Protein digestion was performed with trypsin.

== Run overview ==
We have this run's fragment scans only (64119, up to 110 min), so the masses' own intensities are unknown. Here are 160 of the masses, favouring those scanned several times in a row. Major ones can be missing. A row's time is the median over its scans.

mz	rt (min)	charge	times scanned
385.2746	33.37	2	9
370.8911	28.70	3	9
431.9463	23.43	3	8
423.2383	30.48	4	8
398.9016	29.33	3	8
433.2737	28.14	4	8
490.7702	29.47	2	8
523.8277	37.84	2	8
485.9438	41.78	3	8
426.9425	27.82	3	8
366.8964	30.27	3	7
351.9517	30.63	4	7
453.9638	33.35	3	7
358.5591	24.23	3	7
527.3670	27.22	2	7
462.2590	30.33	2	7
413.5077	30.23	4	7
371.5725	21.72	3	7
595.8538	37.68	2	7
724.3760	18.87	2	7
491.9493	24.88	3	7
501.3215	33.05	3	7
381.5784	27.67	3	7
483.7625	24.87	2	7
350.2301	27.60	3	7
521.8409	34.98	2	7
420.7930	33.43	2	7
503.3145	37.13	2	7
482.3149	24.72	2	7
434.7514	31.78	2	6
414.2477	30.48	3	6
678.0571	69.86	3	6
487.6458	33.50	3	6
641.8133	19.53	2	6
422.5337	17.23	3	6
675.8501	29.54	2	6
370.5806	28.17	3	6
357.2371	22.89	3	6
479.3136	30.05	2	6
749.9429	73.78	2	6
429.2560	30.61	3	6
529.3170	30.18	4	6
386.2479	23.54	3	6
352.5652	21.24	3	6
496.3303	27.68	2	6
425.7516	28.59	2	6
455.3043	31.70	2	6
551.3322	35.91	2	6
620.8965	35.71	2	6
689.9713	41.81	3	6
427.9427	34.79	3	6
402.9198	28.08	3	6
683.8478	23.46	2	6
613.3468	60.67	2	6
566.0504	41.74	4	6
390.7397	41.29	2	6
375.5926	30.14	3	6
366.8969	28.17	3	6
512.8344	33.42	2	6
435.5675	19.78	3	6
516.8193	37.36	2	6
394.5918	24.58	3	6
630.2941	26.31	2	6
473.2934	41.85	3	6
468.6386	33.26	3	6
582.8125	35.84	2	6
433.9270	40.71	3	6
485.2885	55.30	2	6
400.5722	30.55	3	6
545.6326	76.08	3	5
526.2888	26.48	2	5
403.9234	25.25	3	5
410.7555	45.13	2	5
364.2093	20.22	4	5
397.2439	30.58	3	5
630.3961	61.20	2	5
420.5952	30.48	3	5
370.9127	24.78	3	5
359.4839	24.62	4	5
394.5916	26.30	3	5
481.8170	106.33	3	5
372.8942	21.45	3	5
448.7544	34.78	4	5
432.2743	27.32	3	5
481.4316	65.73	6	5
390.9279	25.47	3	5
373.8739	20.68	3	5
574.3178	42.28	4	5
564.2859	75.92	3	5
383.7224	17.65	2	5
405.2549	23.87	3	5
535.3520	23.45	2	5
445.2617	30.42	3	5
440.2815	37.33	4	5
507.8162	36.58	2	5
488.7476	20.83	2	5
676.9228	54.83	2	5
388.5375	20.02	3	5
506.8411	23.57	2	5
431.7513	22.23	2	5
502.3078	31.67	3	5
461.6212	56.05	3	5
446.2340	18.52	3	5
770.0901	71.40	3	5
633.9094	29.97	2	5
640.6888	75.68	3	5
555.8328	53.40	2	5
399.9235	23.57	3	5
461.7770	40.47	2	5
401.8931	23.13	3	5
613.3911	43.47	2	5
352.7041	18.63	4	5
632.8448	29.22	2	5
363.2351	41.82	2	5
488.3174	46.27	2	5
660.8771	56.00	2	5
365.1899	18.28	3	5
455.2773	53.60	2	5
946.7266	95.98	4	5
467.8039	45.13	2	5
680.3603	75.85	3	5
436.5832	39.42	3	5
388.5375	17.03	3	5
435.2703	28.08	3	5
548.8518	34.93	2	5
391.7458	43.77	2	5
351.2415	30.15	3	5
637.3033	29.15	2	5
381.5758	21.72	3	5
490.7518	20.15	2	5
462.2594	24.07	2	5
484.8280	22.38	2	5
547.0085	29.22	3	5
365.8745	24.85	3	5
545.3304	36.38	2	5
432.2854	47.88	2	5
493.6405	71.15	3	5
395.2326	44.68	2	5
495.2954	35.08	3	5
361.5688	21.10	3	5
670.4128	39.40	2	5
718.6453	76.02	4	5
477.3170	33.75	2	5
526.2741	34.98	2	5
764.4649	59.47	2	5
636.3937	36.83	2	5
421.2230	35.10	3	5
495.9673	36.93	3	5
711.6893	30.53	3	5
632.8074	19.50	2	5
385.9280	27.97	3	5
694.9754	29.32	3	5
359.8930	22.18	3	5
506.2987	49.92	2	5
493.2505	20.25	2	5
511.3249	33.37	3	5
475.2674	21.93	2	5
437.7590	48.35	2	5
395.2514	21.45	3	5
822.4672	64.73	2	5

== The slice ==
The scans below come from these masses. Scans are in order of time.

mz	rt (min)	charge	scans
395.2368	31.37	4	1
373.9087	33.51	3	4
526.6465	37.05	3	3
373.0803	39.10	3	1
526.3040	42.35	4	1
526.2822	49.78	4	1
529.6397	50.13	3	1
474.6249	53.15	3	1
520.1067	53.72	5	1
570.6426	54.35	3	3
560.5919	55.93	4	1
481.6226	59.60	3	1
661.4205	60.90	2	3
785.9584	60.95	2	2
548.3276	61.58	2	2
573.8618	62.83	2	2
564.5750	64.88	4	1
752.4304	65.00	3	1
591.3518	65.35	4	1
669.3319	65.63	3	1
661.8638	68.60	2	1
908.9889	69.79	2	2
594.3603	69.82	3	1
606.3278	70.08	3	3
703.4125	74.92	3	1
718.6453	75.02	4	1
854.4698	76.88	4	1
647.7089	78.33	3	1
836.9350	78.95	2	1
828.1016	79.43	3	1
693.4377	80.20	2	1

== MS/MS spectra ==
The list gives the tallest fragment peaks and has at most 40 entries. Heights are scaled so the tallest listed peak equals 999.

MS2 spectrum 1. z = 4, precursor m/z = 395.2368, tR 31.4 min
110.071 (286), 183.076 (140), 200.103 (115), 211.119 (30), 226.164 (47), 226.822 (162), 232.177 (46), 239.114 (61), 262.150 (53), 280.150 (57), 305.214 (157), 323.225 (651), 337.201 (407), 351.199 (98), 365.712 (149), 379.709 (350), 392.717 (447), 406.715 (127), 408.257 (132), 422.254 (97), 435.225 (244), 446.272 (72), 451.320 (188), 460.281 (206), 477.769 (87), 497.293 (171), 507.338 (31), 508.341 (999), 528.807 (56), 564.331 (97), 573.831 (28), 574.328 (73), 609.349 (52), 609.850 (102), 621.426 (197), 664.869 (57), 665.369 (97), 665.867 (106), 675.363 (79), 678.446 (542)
Candidate: (+304.21)-AQASTHGIGK(+304.21)
Match confidence: near certain, 99%
Next best: none
Peak assignments: immonium H (110.071); y1^2+ (226.164); cleaved tag (305.214); y5^2+ (408.257); y1 (451.320); y2 (508.341); y8-H2O^2+ (528.807); y3 (621.426); y4 (678.446)

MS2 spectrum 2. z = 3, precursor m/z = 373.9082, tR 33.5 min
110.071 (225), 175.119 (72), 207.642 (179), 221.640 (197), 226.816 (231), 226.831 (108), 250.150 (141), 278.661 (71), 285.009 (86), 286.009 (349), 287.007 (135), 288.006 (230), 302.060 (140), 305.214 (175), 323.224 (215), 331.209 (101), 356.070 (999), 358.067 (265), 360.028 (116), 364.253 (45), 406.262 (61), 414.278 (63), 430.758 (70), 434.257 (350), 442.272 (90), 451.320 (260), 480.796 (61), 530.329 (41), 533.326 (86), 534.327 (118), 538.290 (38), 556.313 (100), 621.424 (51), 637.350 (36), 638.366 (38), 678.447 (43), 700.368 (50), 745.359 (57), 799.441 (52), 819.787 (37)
Candidate: no peptide assigned

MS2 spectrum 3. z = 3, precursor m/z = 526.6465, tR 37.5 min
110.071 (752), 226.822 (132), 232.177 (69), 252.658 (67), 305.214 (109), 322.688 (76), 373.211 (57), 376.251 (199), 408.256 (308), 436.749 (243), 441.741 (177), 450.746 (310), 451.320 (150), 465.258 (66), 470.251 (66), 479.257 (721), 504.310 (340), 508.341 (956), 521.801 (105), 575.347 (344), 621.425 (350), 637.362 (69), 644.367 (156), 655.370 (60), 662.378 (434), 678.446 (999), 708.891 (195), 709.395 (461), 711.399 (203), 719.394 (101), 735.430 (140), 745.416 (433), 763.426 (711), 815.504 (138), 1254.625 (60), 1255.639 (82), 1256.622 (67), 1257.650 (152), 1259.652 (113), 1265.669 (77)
The same neutral mass as scan 1, in a different charge state, but 6 min later. Shared peaks include scan 1's y1, y2, y3, y4 and y5^2+.
Candidate: (+304.21)-AQASTHGIGK(+304.21)
Match confidence: near certain, 99%
Next best: none
Peak assignments: immonium H (110.071); cleaved tag (305.214); b1 (376.251); y5^2+ (408.256); b6-H2O^2+ (441.741); b6^2+ (450.746); y1 (451.320); b7-H2O^2+ (470.251); b7^2+ (479.257); b2 (504.310); y2 (508.341); b3 (575.347); y3 (621.425); b4-H2O (644.367); b4 (662.378); y4 (678.446); a5 (735.430); b5-H2O (745.416); b5 (763.426); y5 (815.504)

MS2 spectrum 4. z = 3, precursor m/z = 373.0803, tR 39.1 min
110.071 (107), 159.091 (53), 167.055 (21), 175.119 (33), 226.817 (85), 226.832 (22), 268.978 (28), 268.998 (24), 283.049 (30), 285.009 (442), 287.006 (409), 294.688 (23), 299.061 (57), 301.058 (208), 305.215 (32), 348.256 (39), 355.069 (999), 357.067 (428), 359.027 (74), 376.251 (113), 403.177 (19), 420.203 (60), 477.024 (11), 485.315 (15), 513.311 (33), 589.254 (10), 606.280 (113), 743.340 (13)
Candidate: no confident match

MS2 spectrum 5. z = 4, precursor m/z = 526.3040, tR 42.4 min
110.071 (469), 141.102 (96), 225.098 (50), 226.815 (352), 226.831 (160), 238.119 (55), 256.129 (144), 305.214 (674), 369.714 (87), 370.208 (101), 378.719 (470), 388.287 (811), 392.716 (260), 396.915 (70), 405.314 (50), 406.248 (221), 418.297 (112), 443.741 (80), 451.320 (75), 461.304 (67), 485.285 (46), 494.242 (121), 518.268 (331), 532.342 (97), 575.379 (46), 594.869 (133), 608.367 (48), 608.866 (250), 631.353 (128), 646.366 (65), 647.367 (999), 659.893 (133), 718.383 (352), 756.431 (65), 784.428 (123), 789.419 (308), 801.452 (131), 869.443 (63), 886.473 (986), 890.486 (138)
Candidate: (+304.21)-LNDHK(+304.21)PASIGQASR
Match confidence: near certain, 99%
Next best: none
Peak assignments: immonium H (110.071); PAS-H2O internal (238.119); PAS internal (256.129); cleaved tag (305.214); IGQA internal (370.208); b4^2+ (392.716); b5^3+ (406.248); b1 (418.297); y9^2+ (443.741); y5 (518.268); b2 (532.342); b5^2+ (608.866); y6 (631.353); b3 (647.367); y10^2+ (659.893); y7 (718.383); a4 (756.431); b4 (784.428); y8 (789.419); y9-NH3 (869.443); y9 (886.473)

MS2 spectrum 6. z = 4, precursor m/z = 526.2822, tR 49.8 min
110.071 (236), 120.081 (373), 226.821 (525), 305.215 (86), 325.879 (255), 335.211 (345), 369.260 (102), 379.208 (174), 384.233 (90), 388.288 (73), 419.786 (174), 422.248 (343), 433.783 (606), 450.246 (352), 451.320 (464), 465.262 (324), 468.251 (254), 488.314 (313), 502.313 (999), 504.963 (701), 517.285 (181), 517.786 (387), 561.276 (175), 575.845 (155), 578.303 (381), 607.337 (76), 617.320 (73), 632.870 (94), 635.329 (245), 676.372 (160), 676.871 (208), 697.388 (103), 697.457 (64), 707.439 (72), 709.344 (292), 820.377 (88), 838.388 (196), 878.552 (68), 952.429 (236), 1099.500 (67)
Candidate: (+304.21)-K(+304.21)EHFNEMQAGFR
Match confidence: near certain, 99%
Next best: none
Peak assignments: immonium H (110.071); immonium F (120.081); cleaved tag (305.215); b3^3+ (335.211); b1^2+ (369.260); y3 (379.208); b4^3+ (384.233); b5^3+ (422.248); b2^2+ (433.783); y4 (450.246); b6^3+ (465.262); b3^2+ (502.313); y5-NH3 (561.276); b4^2+ (575.845); y5 (578.303); b5^2+ (632.870); b6^2+ (697.388); y6 (709.344); y7-H2O (820.377); y7 (838.388); y8 (952.429); y9 (1099.500)

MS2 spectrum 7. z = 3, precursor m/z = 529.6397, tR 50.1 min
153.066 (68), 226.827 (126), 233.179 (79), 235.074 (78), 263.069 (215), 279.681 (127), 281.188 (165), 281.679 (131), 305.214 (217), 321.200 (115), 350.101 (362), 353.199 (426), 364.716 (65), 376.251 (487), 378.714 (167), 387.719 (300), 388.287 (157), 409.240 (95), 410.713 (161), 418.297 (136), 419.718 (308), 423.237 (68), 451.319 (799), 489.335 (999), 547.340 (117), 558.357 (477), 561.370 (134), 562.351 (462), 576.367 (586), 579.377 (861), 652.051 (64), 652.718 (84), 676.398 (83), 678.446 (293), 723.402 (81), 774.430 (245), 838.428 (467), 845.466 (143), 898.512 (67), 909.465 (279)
Candidate: (+304.21)-ALSM(+15.99)DAVQK(+304.21)
Match confidence: near certain, 99%
Next best: none
Peak assignments: SM(+15.99) internal (235.074); M(+15.99)D internal (263.069); y2-NH3^2+ (281.679); cleaved tag (305.214); SM(+15.99)D internal (350.101); b1 (376.251); y1 (451.319); b2 (489.335); b3-H2O (558.357); y2-H2O (561.370); y2-NH3 (562.351); b3 (576.367); y2 (579.377); y3 (678.446); b4 (723.402); b5-CH4SO (774.430); b5 (838.428); b6-CH4SO (845.466); b6 (909.465)

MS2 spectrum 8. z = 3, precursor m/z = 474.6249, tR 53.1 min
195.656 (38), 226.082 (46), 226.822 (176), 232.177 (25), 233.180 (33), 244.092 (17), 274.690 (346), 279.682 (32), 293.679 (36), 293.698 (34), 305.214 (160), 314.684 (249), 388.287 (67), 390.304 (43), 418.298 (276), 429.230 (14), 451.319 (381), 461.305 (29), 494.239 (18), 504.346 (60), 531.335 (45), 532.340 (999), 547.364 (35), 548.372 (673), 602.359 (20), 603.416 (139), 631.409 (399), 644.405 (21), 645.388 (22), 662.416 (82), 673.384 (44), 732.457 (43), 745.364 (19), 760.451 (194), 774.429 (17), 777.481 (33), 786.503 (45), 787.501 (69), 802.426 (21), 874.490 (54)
Candidate: (+304.21)-LNVENPK(+304.21)
Match confidence: near certain, 98%
Next best: none
Peak assignments: EN-H2O internal (226.082); EN internal (244.092); y2^2+ (274.690); cleaved tag (305.214); a1 (390.304); b1 (418.298); y1 (451.319); a2 (504.346); b2 (532.340); y2 (548.372); a3 (603.416); b3 (631.409); y3-H2O (644.405); y3-NH3 (645.388); y3 (662.416); a4 (732.457); b4 (760.451); y4-NH3 (774.429); b5 (874.490)

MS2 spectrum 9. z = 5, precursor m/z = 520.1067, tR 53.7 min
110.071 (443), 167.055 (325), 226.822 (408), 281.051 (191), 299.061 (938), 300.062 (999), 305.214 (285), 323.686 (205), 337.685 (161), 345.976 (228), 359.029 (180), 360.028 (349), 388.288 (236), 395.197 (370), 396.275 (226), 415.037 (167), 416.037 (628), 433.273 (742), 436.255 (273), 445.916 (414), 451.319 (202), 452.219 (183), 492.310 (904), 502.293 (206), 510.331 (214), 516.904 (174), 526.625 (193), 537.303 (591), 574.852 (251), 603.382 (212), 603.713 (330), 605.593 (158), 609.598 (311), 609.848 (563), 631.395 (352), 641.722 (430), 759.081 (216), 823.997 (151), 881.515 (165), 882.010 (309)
Candidate: (+304.21)-MTHDNK(+304.21)LQ(+0.98)VEAIK(+304.21)R
Match confidence: very likely, 90%
Next best: (+304.21)-MTHDN(+0.98)K(+304.21)LQVEAIK(+304.21)R (long shot, 5%)
Localization is not certain.
Peak assignments (first sequence): immonium H (110.071); cleaved tag (305.214); b3^2+ (337.685); b4^2+ (395.197); y4^2+ (396.275); b1 (436.255); b6^3+ (445.916); b5^2+ (452.219); y6^2+ (510.331); b8^3+ (526.625); b2 (537.303); y7^2+ (574.852); y10^3+ (603.382); y10^3+ M+1 (603.713); y8^2+ (631.395); y11^3+ (641.722)

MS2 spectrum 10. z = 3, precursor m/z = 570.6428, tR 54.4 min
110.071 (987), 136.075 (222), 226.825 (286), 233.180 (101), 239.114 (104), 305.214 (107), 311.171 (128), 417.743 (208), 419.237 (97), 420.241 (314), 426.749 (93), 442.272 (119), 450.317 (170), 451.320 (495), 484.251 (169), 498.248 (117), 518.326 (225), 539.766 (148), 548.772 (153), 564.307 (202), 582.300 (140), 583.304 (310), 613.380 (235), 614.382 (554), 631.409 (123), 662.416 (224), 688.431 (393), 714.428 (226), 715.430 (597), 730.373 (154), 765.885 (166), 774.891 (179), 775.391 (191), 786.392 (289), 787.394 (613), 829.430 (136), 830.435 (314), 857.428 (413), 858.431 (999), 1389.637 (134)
Candidate: (+304.21)-DYFGAHTYK(+304.21)
Match confidence: near certain, 99%
Next best: none
Peak assignments: immonium H (110.071); immonium Y (136.075); HT internal (239.114); cleaved tag (305.214); y4-H2O^2+ (417.743); b1 (420.241); y4^2+ (426.749); y1 (451.320); b6^2+ (498.248); b7-H2O^2+ (539.766); b7^2+ (548.772); y7^2+ (564.307); b2 (583.304); y2 (614.382); y3 (715.430); b3 (730.373); b4 (787.394); a5 (830.435); b5 (858.431)

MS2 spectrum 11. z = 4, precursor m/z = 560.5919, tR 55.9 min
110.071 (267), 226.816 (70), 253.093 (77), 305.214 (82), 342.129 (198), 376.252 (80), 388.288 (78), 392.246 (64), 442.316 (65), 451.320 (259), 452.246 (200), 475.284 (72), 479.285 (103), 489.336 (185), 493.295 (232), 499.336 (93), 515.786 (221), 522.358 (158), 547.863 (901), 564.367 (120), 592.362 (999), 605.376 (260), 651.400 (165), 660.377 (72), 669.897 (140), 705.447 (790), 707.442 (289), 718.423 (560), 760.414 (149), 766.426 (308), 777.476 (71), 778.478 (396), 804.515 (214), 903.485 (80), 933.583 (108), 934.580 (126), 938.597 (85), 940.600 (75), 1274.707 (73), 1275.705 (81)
Candidate: (+304.21)-STVIVPEDPNK(+304.21)K(+304.21)
Match confidence: near certain, 99%
Next best: none
Peak assignments: cleaved tag (305.214); PED internal (342.129); b1 (392.246); y2^2+ (442.316); y1 (451.320); b2-H2O (475.284); y7^3+ (479.285); b2 (493.295); y3^2+ (499.336); y4^2+ (547.863); a3 (564.367); b3 (592.362); y5^2+ (605.376); y6^2+ (669.897); b4 (705.447); y7^2+ (718.423); b5 (804.515)
Probable co-eluting peptide: (+304.21)-ALAFAHDEAK(+304.21) (3+), giving b2 (489.336); y2 (522.358); y3 (651.400); b4 (707.442); y4 (766.426); b5 (778.478); y5 (903.485)

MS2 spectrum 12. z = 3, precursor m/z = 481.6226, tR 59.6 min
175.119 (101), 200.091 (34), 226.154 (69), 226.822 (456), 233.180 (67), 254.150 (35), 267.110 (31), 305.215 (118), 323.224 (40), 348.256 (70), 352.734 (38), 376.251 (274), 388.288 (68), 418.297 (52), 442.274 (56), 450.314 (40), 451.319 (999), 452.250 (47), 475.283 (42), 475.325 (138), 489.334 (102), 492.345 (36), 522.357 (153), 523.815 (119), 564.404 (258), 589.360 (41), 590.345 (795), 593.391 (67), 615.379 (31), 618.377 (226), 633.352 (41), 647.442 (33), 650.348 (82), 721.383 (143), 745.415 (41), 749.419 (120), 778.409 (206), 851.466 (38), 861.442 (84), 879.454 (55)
Candidate: (+304.21)-AVDMGTIK(+304.21)
Match confidence: near certain, 99%
Next best: none
Peak assignments: cleaved tag (305.215); a1 (348.256); y4-H2O^2+ (352.734); b1 (376.251); y1 (451.319); y2 (564.404); b3 (590.345); y3-H2O (647.442); b4 (721.383); b5 (778.409); a6 (851.466); b6-H2O (861.442); b6 (879.454)

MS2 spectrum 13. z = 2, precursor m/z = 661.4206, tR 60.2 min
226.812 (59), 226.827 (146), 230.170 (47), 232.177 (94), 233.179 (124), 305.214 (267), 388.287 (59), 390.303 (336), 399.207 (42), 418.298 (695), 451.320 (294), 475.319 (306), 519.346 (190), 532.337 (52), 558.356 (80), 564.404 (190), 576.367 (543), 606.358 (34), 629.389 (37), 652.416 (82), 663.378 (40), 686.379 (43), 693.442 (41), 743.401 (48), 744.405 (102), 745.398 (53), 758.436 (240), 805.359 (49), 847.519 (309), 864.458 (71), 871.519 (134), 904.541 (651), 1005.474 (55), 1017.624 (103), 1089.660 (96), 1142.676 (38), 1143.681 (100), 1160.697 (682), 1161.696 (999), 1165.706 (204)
Candidate: (+304.21)-LGPGELK(+304.21)
Match confidence: near certain, 98%
Next best: none
Peak assignments: cleaved tag (305.214); a1 (390.303); b1 (418.298); y1 (451.320); b2 (475.319); y2 (564.404); b4 (629.389); p-H2O^2+ (652.416); y3 (693.442); b5 (758.436); y5 (847.519); b6 (871.519); y6 (904.541)
Probable co-eluting peptide: (+304.21)-GIMGSNISIQYDSHR (3+), giving y3 (399.207); b3 (606.358); b4 (663.378); y6 (805.359); b6 (864.458); y8 (1005.474)

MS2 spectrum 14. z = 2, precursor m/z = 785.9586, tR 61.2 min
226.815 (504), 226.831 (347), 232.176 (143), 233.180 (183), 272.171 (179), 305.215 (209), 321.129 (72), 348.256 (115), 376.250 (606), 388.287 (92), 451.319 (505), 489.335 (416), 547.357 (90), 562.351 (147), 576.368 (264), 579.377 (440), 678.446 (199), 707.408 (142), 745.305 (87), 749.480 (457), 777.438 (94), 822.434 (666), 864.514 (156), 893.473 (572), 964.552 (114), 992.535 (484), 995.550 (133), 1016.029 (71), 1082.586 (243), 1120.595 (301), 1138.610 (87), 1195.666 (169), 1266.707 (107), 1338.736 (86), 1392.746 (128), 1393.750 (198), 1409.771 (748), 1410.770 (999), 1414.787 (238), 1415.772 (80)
Against scan 7, the neutral mass is about 15.99 Da lighter. Recurring here: scan 7's b1, b2, b3, y1, y2 and y3. Moved by the same mass: that scan's b4 to 707.408, b5 to 822.434, b6 to 893.473.
Candidate: (+304.21)-ALSMDAVQK(+304.21)
Match confidence: near certain, 99%
Next best: none
Peak assignments: cleaved tag (305.215); a1 (348.256); b1 (376.250); y1 (451.319); b2 (489.335); y2-NH3 (562.351); b3 (576.368); y2 (579.377); y3 (678.446); b4 (707.408); y4 (749.480); p-NH3^2+ (777.438); b5 (822.434); y5 (864.514); b6 (893.473); b7 (992.535); y6 (995.550); y7 (1082.586); b8 (1120.595); y8 (1195.666)

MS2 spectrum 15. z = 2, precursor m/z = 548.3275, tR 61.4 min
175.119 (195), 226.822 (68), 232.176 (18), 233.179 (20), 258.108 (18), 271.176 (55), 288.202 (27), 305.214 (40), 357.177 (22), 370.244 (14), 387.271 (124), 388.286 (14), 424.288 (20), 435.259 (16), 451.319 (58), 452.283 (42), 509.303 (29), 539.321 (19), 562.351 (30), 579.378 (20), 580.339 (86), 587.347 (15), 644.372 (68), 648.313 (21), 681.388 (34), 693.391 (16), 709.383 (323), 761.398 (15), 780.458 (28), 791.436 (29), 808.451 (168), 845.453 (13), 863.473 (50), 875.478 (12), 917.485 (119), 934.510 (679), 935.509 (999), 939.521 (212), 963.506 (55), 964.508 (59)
Candidate: (+304.21)-FGAEVLR
Match confidence: near certain, 99%
Next best: none
Peak assignments: y1 (175.119); GAE internal (258.108); y2-NH3 (271.176); y2 (288.202); cleaved tag (305.214); GAEV internal (357.177); y3-NH3 (370.244); y3 (387.271); a1 (424.288); b1 (452.283); b2 (509.303); p-H2O^2+ (539.321); b3 (580.339); y5 (587.347); y6 (644.372); a4 (681.388); b4 (709.383); a5 (780.458); b5 (808.451)

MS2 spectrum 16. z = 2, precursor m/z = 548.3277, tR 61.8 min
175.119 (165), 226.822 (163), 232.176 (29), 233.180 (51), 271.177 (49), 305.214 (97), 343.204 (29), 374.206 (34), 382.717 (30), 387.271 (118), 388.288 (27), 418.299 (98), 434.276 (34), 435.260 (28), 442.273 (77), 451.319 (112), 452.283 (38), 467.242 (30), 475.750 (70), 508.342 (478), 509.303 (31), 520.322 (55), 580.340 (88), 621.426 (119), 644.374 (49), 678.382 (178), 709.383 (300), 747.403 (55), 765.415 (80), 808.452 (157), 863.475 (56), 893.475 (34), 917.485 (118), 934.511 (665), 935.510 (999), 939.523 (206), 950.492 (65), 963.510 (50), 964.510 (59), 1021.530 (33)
Same precursor as scan 15 and at about the same time. The peaks in common include that scan's b1, b2, b3, b4, b5, y1, y3 and y6.
Candidate: (+304.21)-FGAEVLR
Match confidence: near certain, 99%
Next best: none
Peak assignments: y1 (175.119); y2-NH3 (271.177); cleaved tag (305.214); y3 (387.271); b1 (452.283); b2 (509.303); b3 (580.340); y6 (644.374); b4 (709.383); b5 (808.452)

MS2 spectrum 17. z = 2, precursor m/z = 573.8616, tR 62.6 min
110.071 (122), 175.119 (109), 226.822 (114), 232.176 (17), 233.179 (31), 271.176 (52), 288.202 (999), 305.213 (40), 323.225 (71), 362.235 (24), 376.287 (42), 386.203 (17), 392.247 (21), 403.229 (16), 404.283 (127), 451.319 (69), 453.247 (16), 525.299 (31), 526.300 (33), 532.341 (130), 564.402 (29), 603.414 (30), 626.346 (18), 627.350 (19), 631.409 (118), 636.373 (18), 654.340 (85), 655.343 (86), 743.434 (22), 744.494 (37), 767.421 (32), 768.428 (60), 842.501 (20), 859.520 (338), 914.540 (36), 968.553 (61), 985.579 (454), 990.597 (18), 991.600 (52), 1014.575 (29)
Candidate: (+304.21)-VQVIDIR
Match confidence: near certain, 98%
Next best: none
Peak assignments: y1 (175.119); y2-NH3 (271.176); y2 (288.202); cleaved tag (305.213); a1 (376.287); y3-NH3 (386.203); y3 (403.229); b1 (404.283); b2 (532.341); a3 (603.414); b3 (631.409); y6 (743.434); b4 (744.494); b5-NH3 (842.501); b5 (859.520)

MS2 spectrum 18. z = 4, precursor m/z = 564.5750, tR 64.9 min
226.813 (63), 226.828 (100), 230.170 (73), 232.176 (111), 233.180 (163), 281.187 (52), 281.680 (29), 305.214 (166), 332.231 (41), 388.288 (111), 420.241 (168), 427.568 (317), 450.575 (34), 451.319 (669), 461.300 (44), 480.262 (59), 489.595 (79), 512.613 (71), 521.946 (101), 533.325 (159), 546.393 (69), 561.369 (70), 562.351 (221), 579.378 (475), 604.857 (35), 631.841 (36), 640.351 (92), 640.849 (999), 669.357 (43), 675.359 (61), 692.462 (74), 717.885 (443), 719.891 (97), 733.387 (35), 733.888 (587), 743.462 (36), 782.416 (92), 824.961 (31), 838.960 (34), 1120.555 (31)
Candidate: (+304.21)-DLPIHREDWPIQK(+304.21)
Match confidence: near certain, 99%
Next best: none
Peak assignments: y2-NH3^2+ (281.680); cleaved tag (305.214); b1 (420.241); b8^3+ (427.568); y1 (451.319); b9^3+ (489.595); b10^3+ (521.946); b2 (533.325); y2-H2O (561.369); y2-NH3 (562.351); y2 (579.378); b8-H2O^2+ (631.841); b8^2+ (640.849); y3 (692.462); b9^2+ (733.888); b4 (743.462); b10^2+ (782.416); b11^2+ (838.960)

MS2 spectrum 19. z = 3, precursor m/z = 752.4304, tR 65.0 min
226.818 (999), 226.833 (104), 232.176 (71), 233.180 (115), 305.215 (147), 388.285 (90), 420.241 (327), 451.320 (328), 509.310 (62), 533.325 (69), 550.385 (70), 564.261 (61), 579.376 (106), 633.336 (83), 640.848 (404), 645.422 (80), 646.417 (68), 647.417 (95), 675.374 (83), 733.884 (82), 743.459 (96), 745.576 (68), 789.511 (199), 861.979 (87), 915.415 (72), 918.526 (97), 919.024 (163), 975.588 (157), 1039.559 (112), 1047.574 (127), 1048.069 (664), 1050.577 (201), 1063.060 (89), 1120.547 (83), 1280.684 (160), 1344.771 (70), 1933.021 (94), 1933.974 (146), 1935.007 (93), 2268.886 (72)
Same neutral mass as scan 18, in a different charge state and at about the same time. The peaks in common include scan 18's b1, b2, b4, b8^2+, b9^2+, y1 and y2.
Candidate: (+304.21)-DLPIHREDWPIQK(+304.21)
Match confidence: near certain, 99%
Next best: none
Peak assignments: cleaved tag (305.215); b1 (420.241); y1 (451.320); b2 (533.325); y2 (579.376); b8^2+ (640.848); b9^2+ (733.884); b4 (743.459); y4 (789.511); y11^2+ (861.979); y12^2+ (918.526); y12^2+ M+1 (919.024); y5 (975.588); b8 (1280.684)

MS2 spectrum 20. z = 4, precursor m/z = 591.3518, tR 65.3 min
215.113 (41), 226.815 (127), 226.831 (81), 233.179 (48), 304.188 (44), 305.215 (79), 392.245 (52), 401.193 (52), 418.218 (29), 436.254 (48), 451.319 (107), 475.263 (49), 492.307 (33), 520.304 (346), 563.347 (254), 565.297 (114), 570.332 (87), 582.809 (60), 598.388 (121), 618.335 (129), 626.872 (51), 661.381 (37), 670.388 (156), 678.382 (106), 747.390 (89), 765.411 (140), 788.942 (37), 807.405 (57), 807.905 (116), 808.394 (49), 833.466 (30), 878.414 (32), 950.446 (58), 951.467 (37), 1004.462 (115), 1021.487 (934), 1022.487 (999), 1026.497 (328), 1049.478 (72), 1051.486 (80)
Candidate: (+304.21)-SK(+304.21)EGEISPASAVFK(+304.21)
Match confidence: very likely, 90%
Next best: none
Peak assignments: cleaved tag (305.215); b1 (392.245); y1 (451.319); b5^2+ (570.332); y2 (598.388); b6^2+ (626.872); b7-H2O^2+ (661.381); b7^2+ (670.388); b10-H2O^2+ (788.942); b11^2+ (833.466)

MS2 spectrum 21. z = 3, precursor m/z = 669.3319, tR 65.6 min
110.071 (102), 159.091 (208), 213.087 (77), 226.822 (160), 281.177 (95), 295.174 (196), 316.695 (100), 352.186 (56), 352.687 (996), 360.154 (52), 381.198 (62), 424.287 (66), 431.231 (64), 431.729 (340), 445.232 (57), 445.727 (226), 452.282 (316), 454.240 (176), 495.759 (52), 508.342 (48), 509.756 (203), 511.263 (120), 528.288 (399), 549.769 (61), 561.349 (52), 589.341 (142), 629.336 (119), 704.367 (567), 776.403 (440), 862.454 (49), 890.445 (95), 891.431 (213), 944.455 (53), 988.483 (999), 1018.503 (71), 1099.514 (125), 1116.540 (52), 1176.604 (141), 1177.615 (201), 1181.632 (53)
Candidate: (+304.21)-FHDWQPDFTPANAR
Match confidence: near certain, 99%
Next best: none
Peak assignments: immonium H (110.071); immonium W (159.091); PD internal (213.087); b2^2+ (295.174); b3^2+ (352.687); PDF internal (360.154); a1 (424.287); y4 (431.231); b4^2+ (445.727); b1 (452.282); b5^2+ (509.756); y5-NH3 (511.263); y5 (528.288); b6-NH3^2+ (549.769); a2 (561.349); b2 (589.341); y6 (629.336); b3 (704.367); y7 (776.403); a4 (862.454); b4 (890.445); y8 (891.431); y9 (988.483); b5 (1018.503); y10-NH3 (1099.514); y10 (1116.540)

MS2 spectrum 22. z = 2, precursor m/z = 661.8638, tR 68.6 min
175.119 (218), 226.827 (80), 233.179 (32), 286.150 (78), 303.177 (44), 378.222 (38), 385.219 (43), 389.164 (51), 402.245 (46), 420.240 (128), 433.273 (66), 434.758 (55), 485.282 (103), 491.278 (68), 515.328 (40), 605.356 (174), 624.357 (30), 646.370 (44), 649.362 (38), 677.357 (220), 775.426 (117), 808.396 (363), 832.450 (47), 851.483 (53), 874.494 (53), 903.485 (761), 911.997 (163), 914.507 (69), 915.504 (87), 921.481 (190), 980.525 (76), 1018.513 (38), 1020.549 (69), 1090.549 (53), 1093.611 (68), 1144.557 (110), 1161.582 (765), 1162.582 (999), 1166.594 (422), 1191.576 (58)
Candidate: (+304.21)-DAWMIVQR
Match confidence: near certain, 99%
Next best: none
Peak assignments: y1 (175.119); y2-NH3 (286.150); y2 (303.177); y3-NH3 (385.219); AWM internal (389.164); y3 (402.245); b1 (420.240); b2 (491.278); y4 (515.328); y5 (646.370); a3 (649.362); b3 (677.357); b4 (808.396); y6 (832.450); y7 (903.485); b5 (921.481); b6 (1020.549)

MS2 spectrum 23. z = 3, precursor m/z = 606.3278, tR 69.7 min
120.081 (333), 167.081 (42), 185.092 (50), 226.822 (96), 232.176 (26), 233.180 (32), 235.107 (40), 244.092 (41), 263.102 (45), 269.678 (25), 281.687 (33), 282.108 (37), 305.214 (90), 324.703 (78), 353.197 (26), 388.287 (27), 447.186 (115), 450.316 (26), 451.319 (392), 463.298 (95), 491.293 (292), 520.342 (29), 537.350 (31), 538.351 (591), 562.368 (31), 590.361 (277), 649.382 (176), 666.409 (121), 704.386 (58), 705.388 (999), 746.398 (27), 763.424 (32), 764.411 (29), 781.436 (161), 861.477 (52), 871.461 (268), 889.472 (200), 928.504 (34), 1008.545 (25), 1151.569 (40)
Candidate: (+304.21)-WVDPSFDQSK(+304.21)
Match confidence: near certain, 99%
Next best: none
Peak assignments: immonium F (120.081); PS-H2O internal (167.081); PS internal (185.092); SF internal (235.107); DQ internal (244.092); FD internal (263.102); y2^2+ (269.678); cleaved tag (305.214); y3-H2O^2+ (324.703); DPSF internal (447.186); y1 (451.319); a1 (463.298); b1 (491.293); y2-H2O (520.342); y2 (538.351); a2 (562.368); b2 (590.361); y3-NH3 (649.382); y3 (666.409); b3 (705.388); y4-H2O (763.424); y4-NH3 (764.411); y4 (781.436); a5 (861.477); b5-H2O (871.461); b5 (889.472); y5 (928.504); b7 (1151.569)

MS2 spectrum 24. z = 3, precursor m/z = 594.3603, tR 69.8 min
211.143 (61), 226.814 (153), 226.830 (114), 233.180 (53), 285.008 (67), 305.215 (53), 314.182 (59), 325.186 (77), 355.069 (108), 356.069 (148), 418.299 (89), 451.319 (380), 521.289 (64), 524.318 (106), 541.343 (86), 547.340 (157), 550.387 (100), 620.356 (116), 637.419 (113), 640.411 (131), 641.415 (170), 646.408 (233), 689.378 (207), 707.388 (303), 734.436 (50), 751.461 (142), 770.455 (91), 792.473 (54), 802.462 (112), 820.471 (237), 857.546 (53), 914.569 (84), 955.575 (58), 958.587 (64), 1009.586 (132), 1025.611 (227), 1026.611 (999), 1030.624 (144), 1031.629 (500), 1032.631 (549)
Candidate: (+304.21)-ESVSLPLNSVK(+304.21)
Match confidence: near certain, 99%
Next best: none
Peak assignments: cleaved tag (305.215); PLN internal (325.186); y1 (451.319); b2 (521.289); y2 (550.387); b3 (620.356); y3 (637.419); b4-H2O (689.378); b4 (707.388); y4-NH3 (734.436); y4 (751.461); a5 (792.473); b5-H2O (802.462); b5 (820.471)

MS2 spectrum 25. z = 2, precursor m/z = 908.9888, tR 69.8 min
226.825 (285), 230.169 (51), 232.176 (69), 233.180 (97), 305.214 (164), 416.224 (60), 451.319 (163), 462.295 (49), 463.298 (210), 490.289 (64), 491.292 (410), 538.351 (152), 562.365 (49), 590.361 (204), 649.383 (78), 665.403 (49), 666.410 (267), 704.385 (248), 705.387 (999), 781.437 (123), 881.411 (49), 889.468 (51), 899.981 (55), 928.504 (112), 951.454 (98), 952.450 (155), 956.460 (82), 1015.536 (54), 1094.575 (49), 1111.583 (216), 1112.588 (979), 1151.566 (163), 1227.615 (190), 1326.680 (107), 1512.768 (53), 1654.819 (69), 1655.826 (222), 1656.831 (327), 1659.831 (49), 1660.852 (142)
Same neutral mass as scan 23, at another charge and at about the same time. Recurring here: that scan's b3, b5, b7, y1, y2, y3, y4 and y5.
Candidate: (+304.21)-WVDPSFDQSK(+304.21)
Match confidence: near certain, 99%
Next best: none
Peak assignments: cleaved tag (305.214); y1 (451.319); a1 (463.298); b1 (491.292); y2 (538.351); a2 (562.365); b2 (590.361); y3-NH3 (649.383); y3 (666.410); b3 (705.387); y4 (781.437); b5 (889.468); p-H2O^2+ (899.981); y5 (928.504); y6 (1015.536); y7-H2O (1094.575); y7 (1112.588); b7 (1151.566); y8 (1227.615); y9 (1326.680)

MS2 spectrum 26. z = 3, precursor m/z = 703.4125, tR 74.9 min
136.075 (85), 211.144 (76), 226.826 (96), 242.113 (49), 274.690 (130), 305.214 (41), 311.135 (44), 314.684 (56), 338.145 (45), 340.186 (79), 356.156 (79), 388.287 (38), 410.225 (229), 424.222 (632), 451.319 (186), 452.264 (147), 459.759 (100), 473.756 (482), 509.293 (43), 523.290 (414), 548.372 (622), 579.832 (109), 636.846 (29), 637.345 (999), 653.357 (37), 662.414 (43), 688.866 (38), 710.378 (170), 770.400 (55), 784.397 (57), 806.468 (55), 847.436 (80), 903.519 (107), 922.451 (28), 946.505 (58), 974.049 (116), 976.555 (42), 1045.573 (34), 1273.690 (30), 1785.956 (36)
Candidate: (+304.21)-DIMEEVGFK(+304.21)K(+304.21)
Match confidence: toss-up, 60%
Next best: none
Peak assignments: cleaved tag (305.214); y1 (451.319); b5 (922.451)
Probable co-eluting peptide: (+304.21)-GQYGHVVIDMYPLEPGSNPK(+304.21) (4+), giving y2 (548.372); b3 (653.357); y3 (662.414); b4 (710.378); y5 (806.468); b5 (847.436); y6 (903.519); b6 (946.505); b7 (1045.573); b9 (1273.690)

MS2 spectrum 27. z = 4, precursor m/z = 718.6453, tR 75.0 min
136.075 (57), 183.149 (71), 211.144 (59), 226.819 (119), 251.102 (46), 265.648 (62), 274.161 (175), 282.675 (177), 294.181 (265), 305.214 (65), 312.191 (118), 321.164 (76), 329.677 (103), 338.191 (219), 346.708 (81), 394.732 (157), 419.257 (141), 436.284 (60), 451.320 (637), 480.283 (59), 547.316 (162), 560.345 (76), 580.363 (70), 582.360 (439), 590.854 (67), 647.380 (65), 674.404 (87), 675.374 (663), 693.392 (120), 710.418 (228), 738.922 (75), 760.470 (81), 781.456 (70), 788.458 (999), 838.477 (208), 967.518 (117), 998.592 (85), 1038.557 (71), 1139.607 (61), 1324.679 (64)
Candidate: (+304.21)-NQQLPLTVSYVGQTAEGAQMK(+304.21)
Match confidence: near certain, 99%
Next best: none
Peak assignments: immonium Y (136.075); LP-CO internal (183.149); LP internal (211.144); SY internal (251.102); PLT-H2O internal (294.181); cleaved tag (305.214); PLT internal (312.191); b1 (419.257); y1 (451.320); b2 (547.316); y2 (582.360); a3 (647.380); b3 (675.374); y3-NH3 (693.392); y3 (710.418); y4 (781.456); b4 (788.458); y5 (838.477); y6 (967.518); b6 (998.592); y7 (1038.557); y8 (1139.607); y10 (1324.679)

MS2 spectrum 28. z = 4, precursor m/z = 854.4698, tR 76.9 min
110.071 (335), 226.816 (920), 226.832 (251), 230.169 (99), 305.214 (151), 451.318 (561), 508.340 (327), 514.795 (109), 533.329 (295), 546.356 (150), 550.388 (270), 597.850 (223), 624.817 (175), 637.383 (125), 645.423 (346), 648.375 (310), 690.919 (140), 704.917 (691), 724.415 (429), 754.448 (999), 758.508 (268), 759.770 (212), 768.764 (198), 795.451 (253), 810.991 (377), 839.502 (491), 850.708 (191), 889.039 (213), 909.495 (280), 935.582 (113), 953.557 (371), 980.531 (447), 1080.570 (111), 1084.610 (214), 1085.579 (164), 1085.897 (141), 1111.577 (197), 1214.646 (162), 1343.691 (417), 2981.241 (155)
Candidate: (+304.21)-VK(+304.21)NDETLVLGVEFNHMANASEGK(+304.21)
Match confidence: near certain, 99%
Next best: none
Peak assignments: immonium H (110.071); cleaved tag (305.214); y1 (451.318); y2 (508.340); b4^2+ (533.329); b5^2+ (597.850); y9^2+ (624.817); y3 (637.383); b6^2+ (648.375); b7^2+ (704.917); y4 (724.415); b8^2+ (754.448); b15^3+ (768.764); y5 (795.451); b9^2+ (810.991); b10^2+ (839.502); b11^2+ (889.039); y6 (909.495); b12^2+ (953.557); y7 (980.531); y8 (1111.577)

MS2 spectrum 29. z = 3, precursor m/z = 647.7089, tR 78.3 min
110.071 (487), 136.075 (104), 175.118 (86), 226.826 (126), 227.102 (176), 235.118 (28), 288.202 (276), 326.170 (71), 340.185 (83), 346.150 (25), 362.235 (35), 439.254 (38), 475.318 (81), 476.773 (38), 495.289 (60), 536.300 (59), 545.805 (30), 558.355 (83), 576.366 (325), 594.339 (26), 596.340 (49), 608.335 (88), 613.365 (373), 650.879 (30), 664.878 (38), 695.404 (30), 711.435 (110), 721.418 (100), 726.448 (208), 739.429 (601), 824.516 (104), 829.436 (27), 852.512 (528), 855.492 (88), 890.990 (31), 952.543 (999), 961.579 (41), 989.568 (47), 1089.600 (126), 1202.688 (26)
Candidate: (+304.21)-GLTYLHPEIPVEIR
Match confidence: near certain, 99%
Next best: none
Peak assignments: immonium H (110.071); immonium Y (136.075); y1 (175.118); PE internal (227.102); HP internal (235.118); y2 (288.202); PVE internal (326.170); PEI internal (340.185); b1 (362.235); EIPV internal (439.254); b2 (475.318); y8^2+ (476.773); b6^2+ (495.289); y9-H2O^2+ (536.300); b3-H2O (558.355); b3 (576.366); y5-NH3 (596.340); b8^2+ (608.335); y5 (613.365); b9^2+ (664.878); a4 (711.435); b4-H2O (721.418); y6 (726.448); b4 (739.429); a5 (824.516); b5 (852.512); y7 (855.492); y8 (952.543); a6 (961.579); b6 (989.568); y9 (1089.600); y10 (1202.688)

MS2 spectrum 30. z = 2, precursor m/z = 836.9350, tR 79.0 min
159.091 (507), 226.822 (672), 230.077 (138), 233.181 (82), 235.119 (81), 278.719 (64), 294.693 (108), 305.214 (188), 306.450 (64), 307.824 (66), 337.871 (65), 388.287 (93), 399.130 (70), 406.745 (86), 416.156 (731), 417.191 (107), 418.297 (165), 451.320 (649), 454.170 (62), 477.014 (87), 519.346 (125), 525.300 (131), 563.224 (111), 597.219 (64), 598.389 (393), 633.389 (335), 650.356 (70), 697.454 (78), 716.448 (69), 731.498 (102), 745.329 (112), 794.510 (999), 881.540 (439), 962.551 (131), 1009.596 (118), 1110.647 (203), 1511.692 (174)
Candidate: NDWFTQSPVFK(+304.21)
Match confidence: near certain, 99%
Next best: none
Peak assignments: immonium W (159.091); b2 (230.077); cleaved tag (305.214); b3-NH3 (399.130); b3 (416.156); y1 (451.320); b4 (563.224); y2 (598.389); y3 (697.454); y4 (794.510); y5 (881.540); y6 (1009.596); y7 (1110.647)

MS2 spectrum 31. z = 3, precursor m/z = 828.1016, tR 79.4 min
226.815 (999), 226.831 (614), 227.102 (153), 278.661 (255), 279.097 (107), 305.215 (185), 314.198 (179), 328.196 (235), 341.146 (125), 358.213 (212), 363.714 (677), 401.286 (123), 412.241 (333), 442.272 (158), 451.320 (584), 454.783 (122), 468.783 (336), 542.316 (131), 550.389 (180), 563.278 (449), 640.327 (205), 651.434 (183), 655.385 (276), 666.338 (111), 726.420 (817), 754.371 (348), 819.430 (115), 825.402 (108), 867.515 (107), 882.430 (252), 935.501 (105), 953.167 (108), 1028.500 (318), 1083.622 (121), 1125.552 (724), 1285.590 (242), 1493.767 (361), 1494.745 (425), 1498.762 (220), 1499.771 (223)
Candidate: (+304.21)-HNVAPIFIC(+57.02)PPNADDDLLR as its M+1 isotope
Match confidence: near certain, 99%
Next best: none
Peak assignments: b2^2+ (278.661); cleaved tag (305.215); b3^2+ (328.196); PIF internal (358.213); b4^2+ (363.714); y3 (401.286); b5^2+ (412.241); b1 (442.272); b6^2+ (468.783); b7^2+ (542.316); y10^2+ (563.278); b3 (655.385); b4 (726.420); y9 (1028.500); b7 (1083.622); y10 (1125.552); y11 (1285.590)

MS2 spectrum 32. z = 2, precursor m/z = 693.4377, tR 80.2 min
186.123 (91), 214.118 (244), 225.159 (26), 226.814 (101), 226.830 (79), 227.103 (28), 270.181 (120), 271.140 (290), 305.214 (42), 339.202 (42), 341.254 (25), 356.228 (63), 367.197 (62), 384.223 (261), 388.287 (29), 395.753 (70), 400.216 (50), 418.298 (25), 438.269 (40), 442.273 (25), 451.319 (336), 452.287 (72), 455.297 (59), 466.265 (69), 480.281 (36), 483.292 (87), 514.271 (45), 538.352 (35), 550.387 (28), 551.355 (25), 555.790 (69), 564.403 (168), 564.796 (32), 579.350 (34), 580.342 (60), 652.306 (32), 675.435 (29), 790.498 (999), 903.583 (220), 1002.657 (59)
Candidate: NVGLVLPELK(+304.21)
Match confidence: near certain, 99%
Next best: none
Peak assignments: a2 (186.123); b2 (214.118); PE internal (227.103); VGL internal (270.181); b3 (271.140); cleaved tag (305.214); a4 (356.228); b4-NH3 (367.197); b4 (384.223); y1 (451.319); a5 (455.297); b5-NH3 (466.265); b5 (483.292); y2 (564.403); b6-NH3 (579.350); y3-H2O (675.435); y4 (790.498); y5 (903.583); y6 (1002.657)

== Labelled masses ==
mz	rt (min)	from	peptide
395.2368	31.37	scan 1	(+304.21)-AQASTHGIGK(+304.21)
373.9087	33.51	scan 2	unknown
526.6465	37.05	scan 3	(+304.21)-AQASTHGIGK(+304.21)
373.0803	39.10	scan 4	unknown
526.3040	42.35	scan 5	(+304.21)-LNDHK(+304.21)PASIGQASR
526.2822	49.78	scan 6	(+304.21)-K(+304.21)EHFNEMQAGFR
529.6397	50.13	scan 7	(+304.21)-ALSM(+15.99)DAVQK(+304.21)
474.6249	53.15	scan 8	(+304.21)-LNVENPK(+304.21)
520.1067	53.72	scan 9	(+304.21)-MTHDNK(+304.21)LQ(+0.98)VEAIK(+304.21)R (site uncertain)
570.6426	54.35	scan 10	(+304.21)-DYFGAHTYK(+304.21)
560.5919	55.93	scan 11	(+304.21)-STVIVPEDPNK(+304.21)K(+304.21)
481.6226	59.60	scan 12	(+304.21)-AVDMGTIK(+304.21)
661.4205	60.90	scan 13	(+304.21)-LGPGELK(+304.21)
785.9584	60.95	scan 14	(+304.21)-ALSMDAVQK(+304.21)
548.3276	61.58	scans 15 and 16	(+304.21)-FGAEVLR
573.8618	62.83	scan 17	(+304.21)-VQVIDIR
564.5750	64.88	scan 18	(+304.21)-DLPIHREDWPIQK(+304.21)
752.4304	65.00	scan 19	(+304.21)-DLPIHREDWPIQK(+304.21)
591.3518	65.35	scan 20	(+304.21)-SK(+304.21)EGEISPASAVFK(+304.21)
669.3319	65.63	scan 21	(+304.21)-FHDWQPDFTPANAR
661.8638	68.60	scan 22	(+304.21)-DAWMIVQR
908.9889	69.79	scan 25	(+304.21)-WVDPSFDQSK(+304.21)
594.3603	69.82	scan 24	(+304.21)-ESVSLPLNSVK(+304.21)
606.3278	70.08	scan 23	(+304.21)-WVDPSFDQSK(+304.21)
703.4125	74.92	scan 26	(+304.21)-DIMEEVGFK(+304.21)K(+304.21) (uncertain)
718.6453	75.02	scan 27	(+304.21)-NQQLPLTVSYVGQTAEGAQMK(+304.21)
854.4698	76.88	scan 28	(+304.21)-VK(+304.21)NDETLVLGVEFNHMANASEGK(+304.21)
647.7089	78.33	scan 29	(+304.21)-GLTYLHPEIPVEIR
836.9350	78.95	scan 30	NDWFTQSPVFK(+304.21)
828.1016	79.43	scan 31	(+304.21)-HNVAPIFIC(+57.02)PPNADDDLLR as its M+1 isotope
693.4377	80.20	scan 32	NVGLVLPELK(+304.21)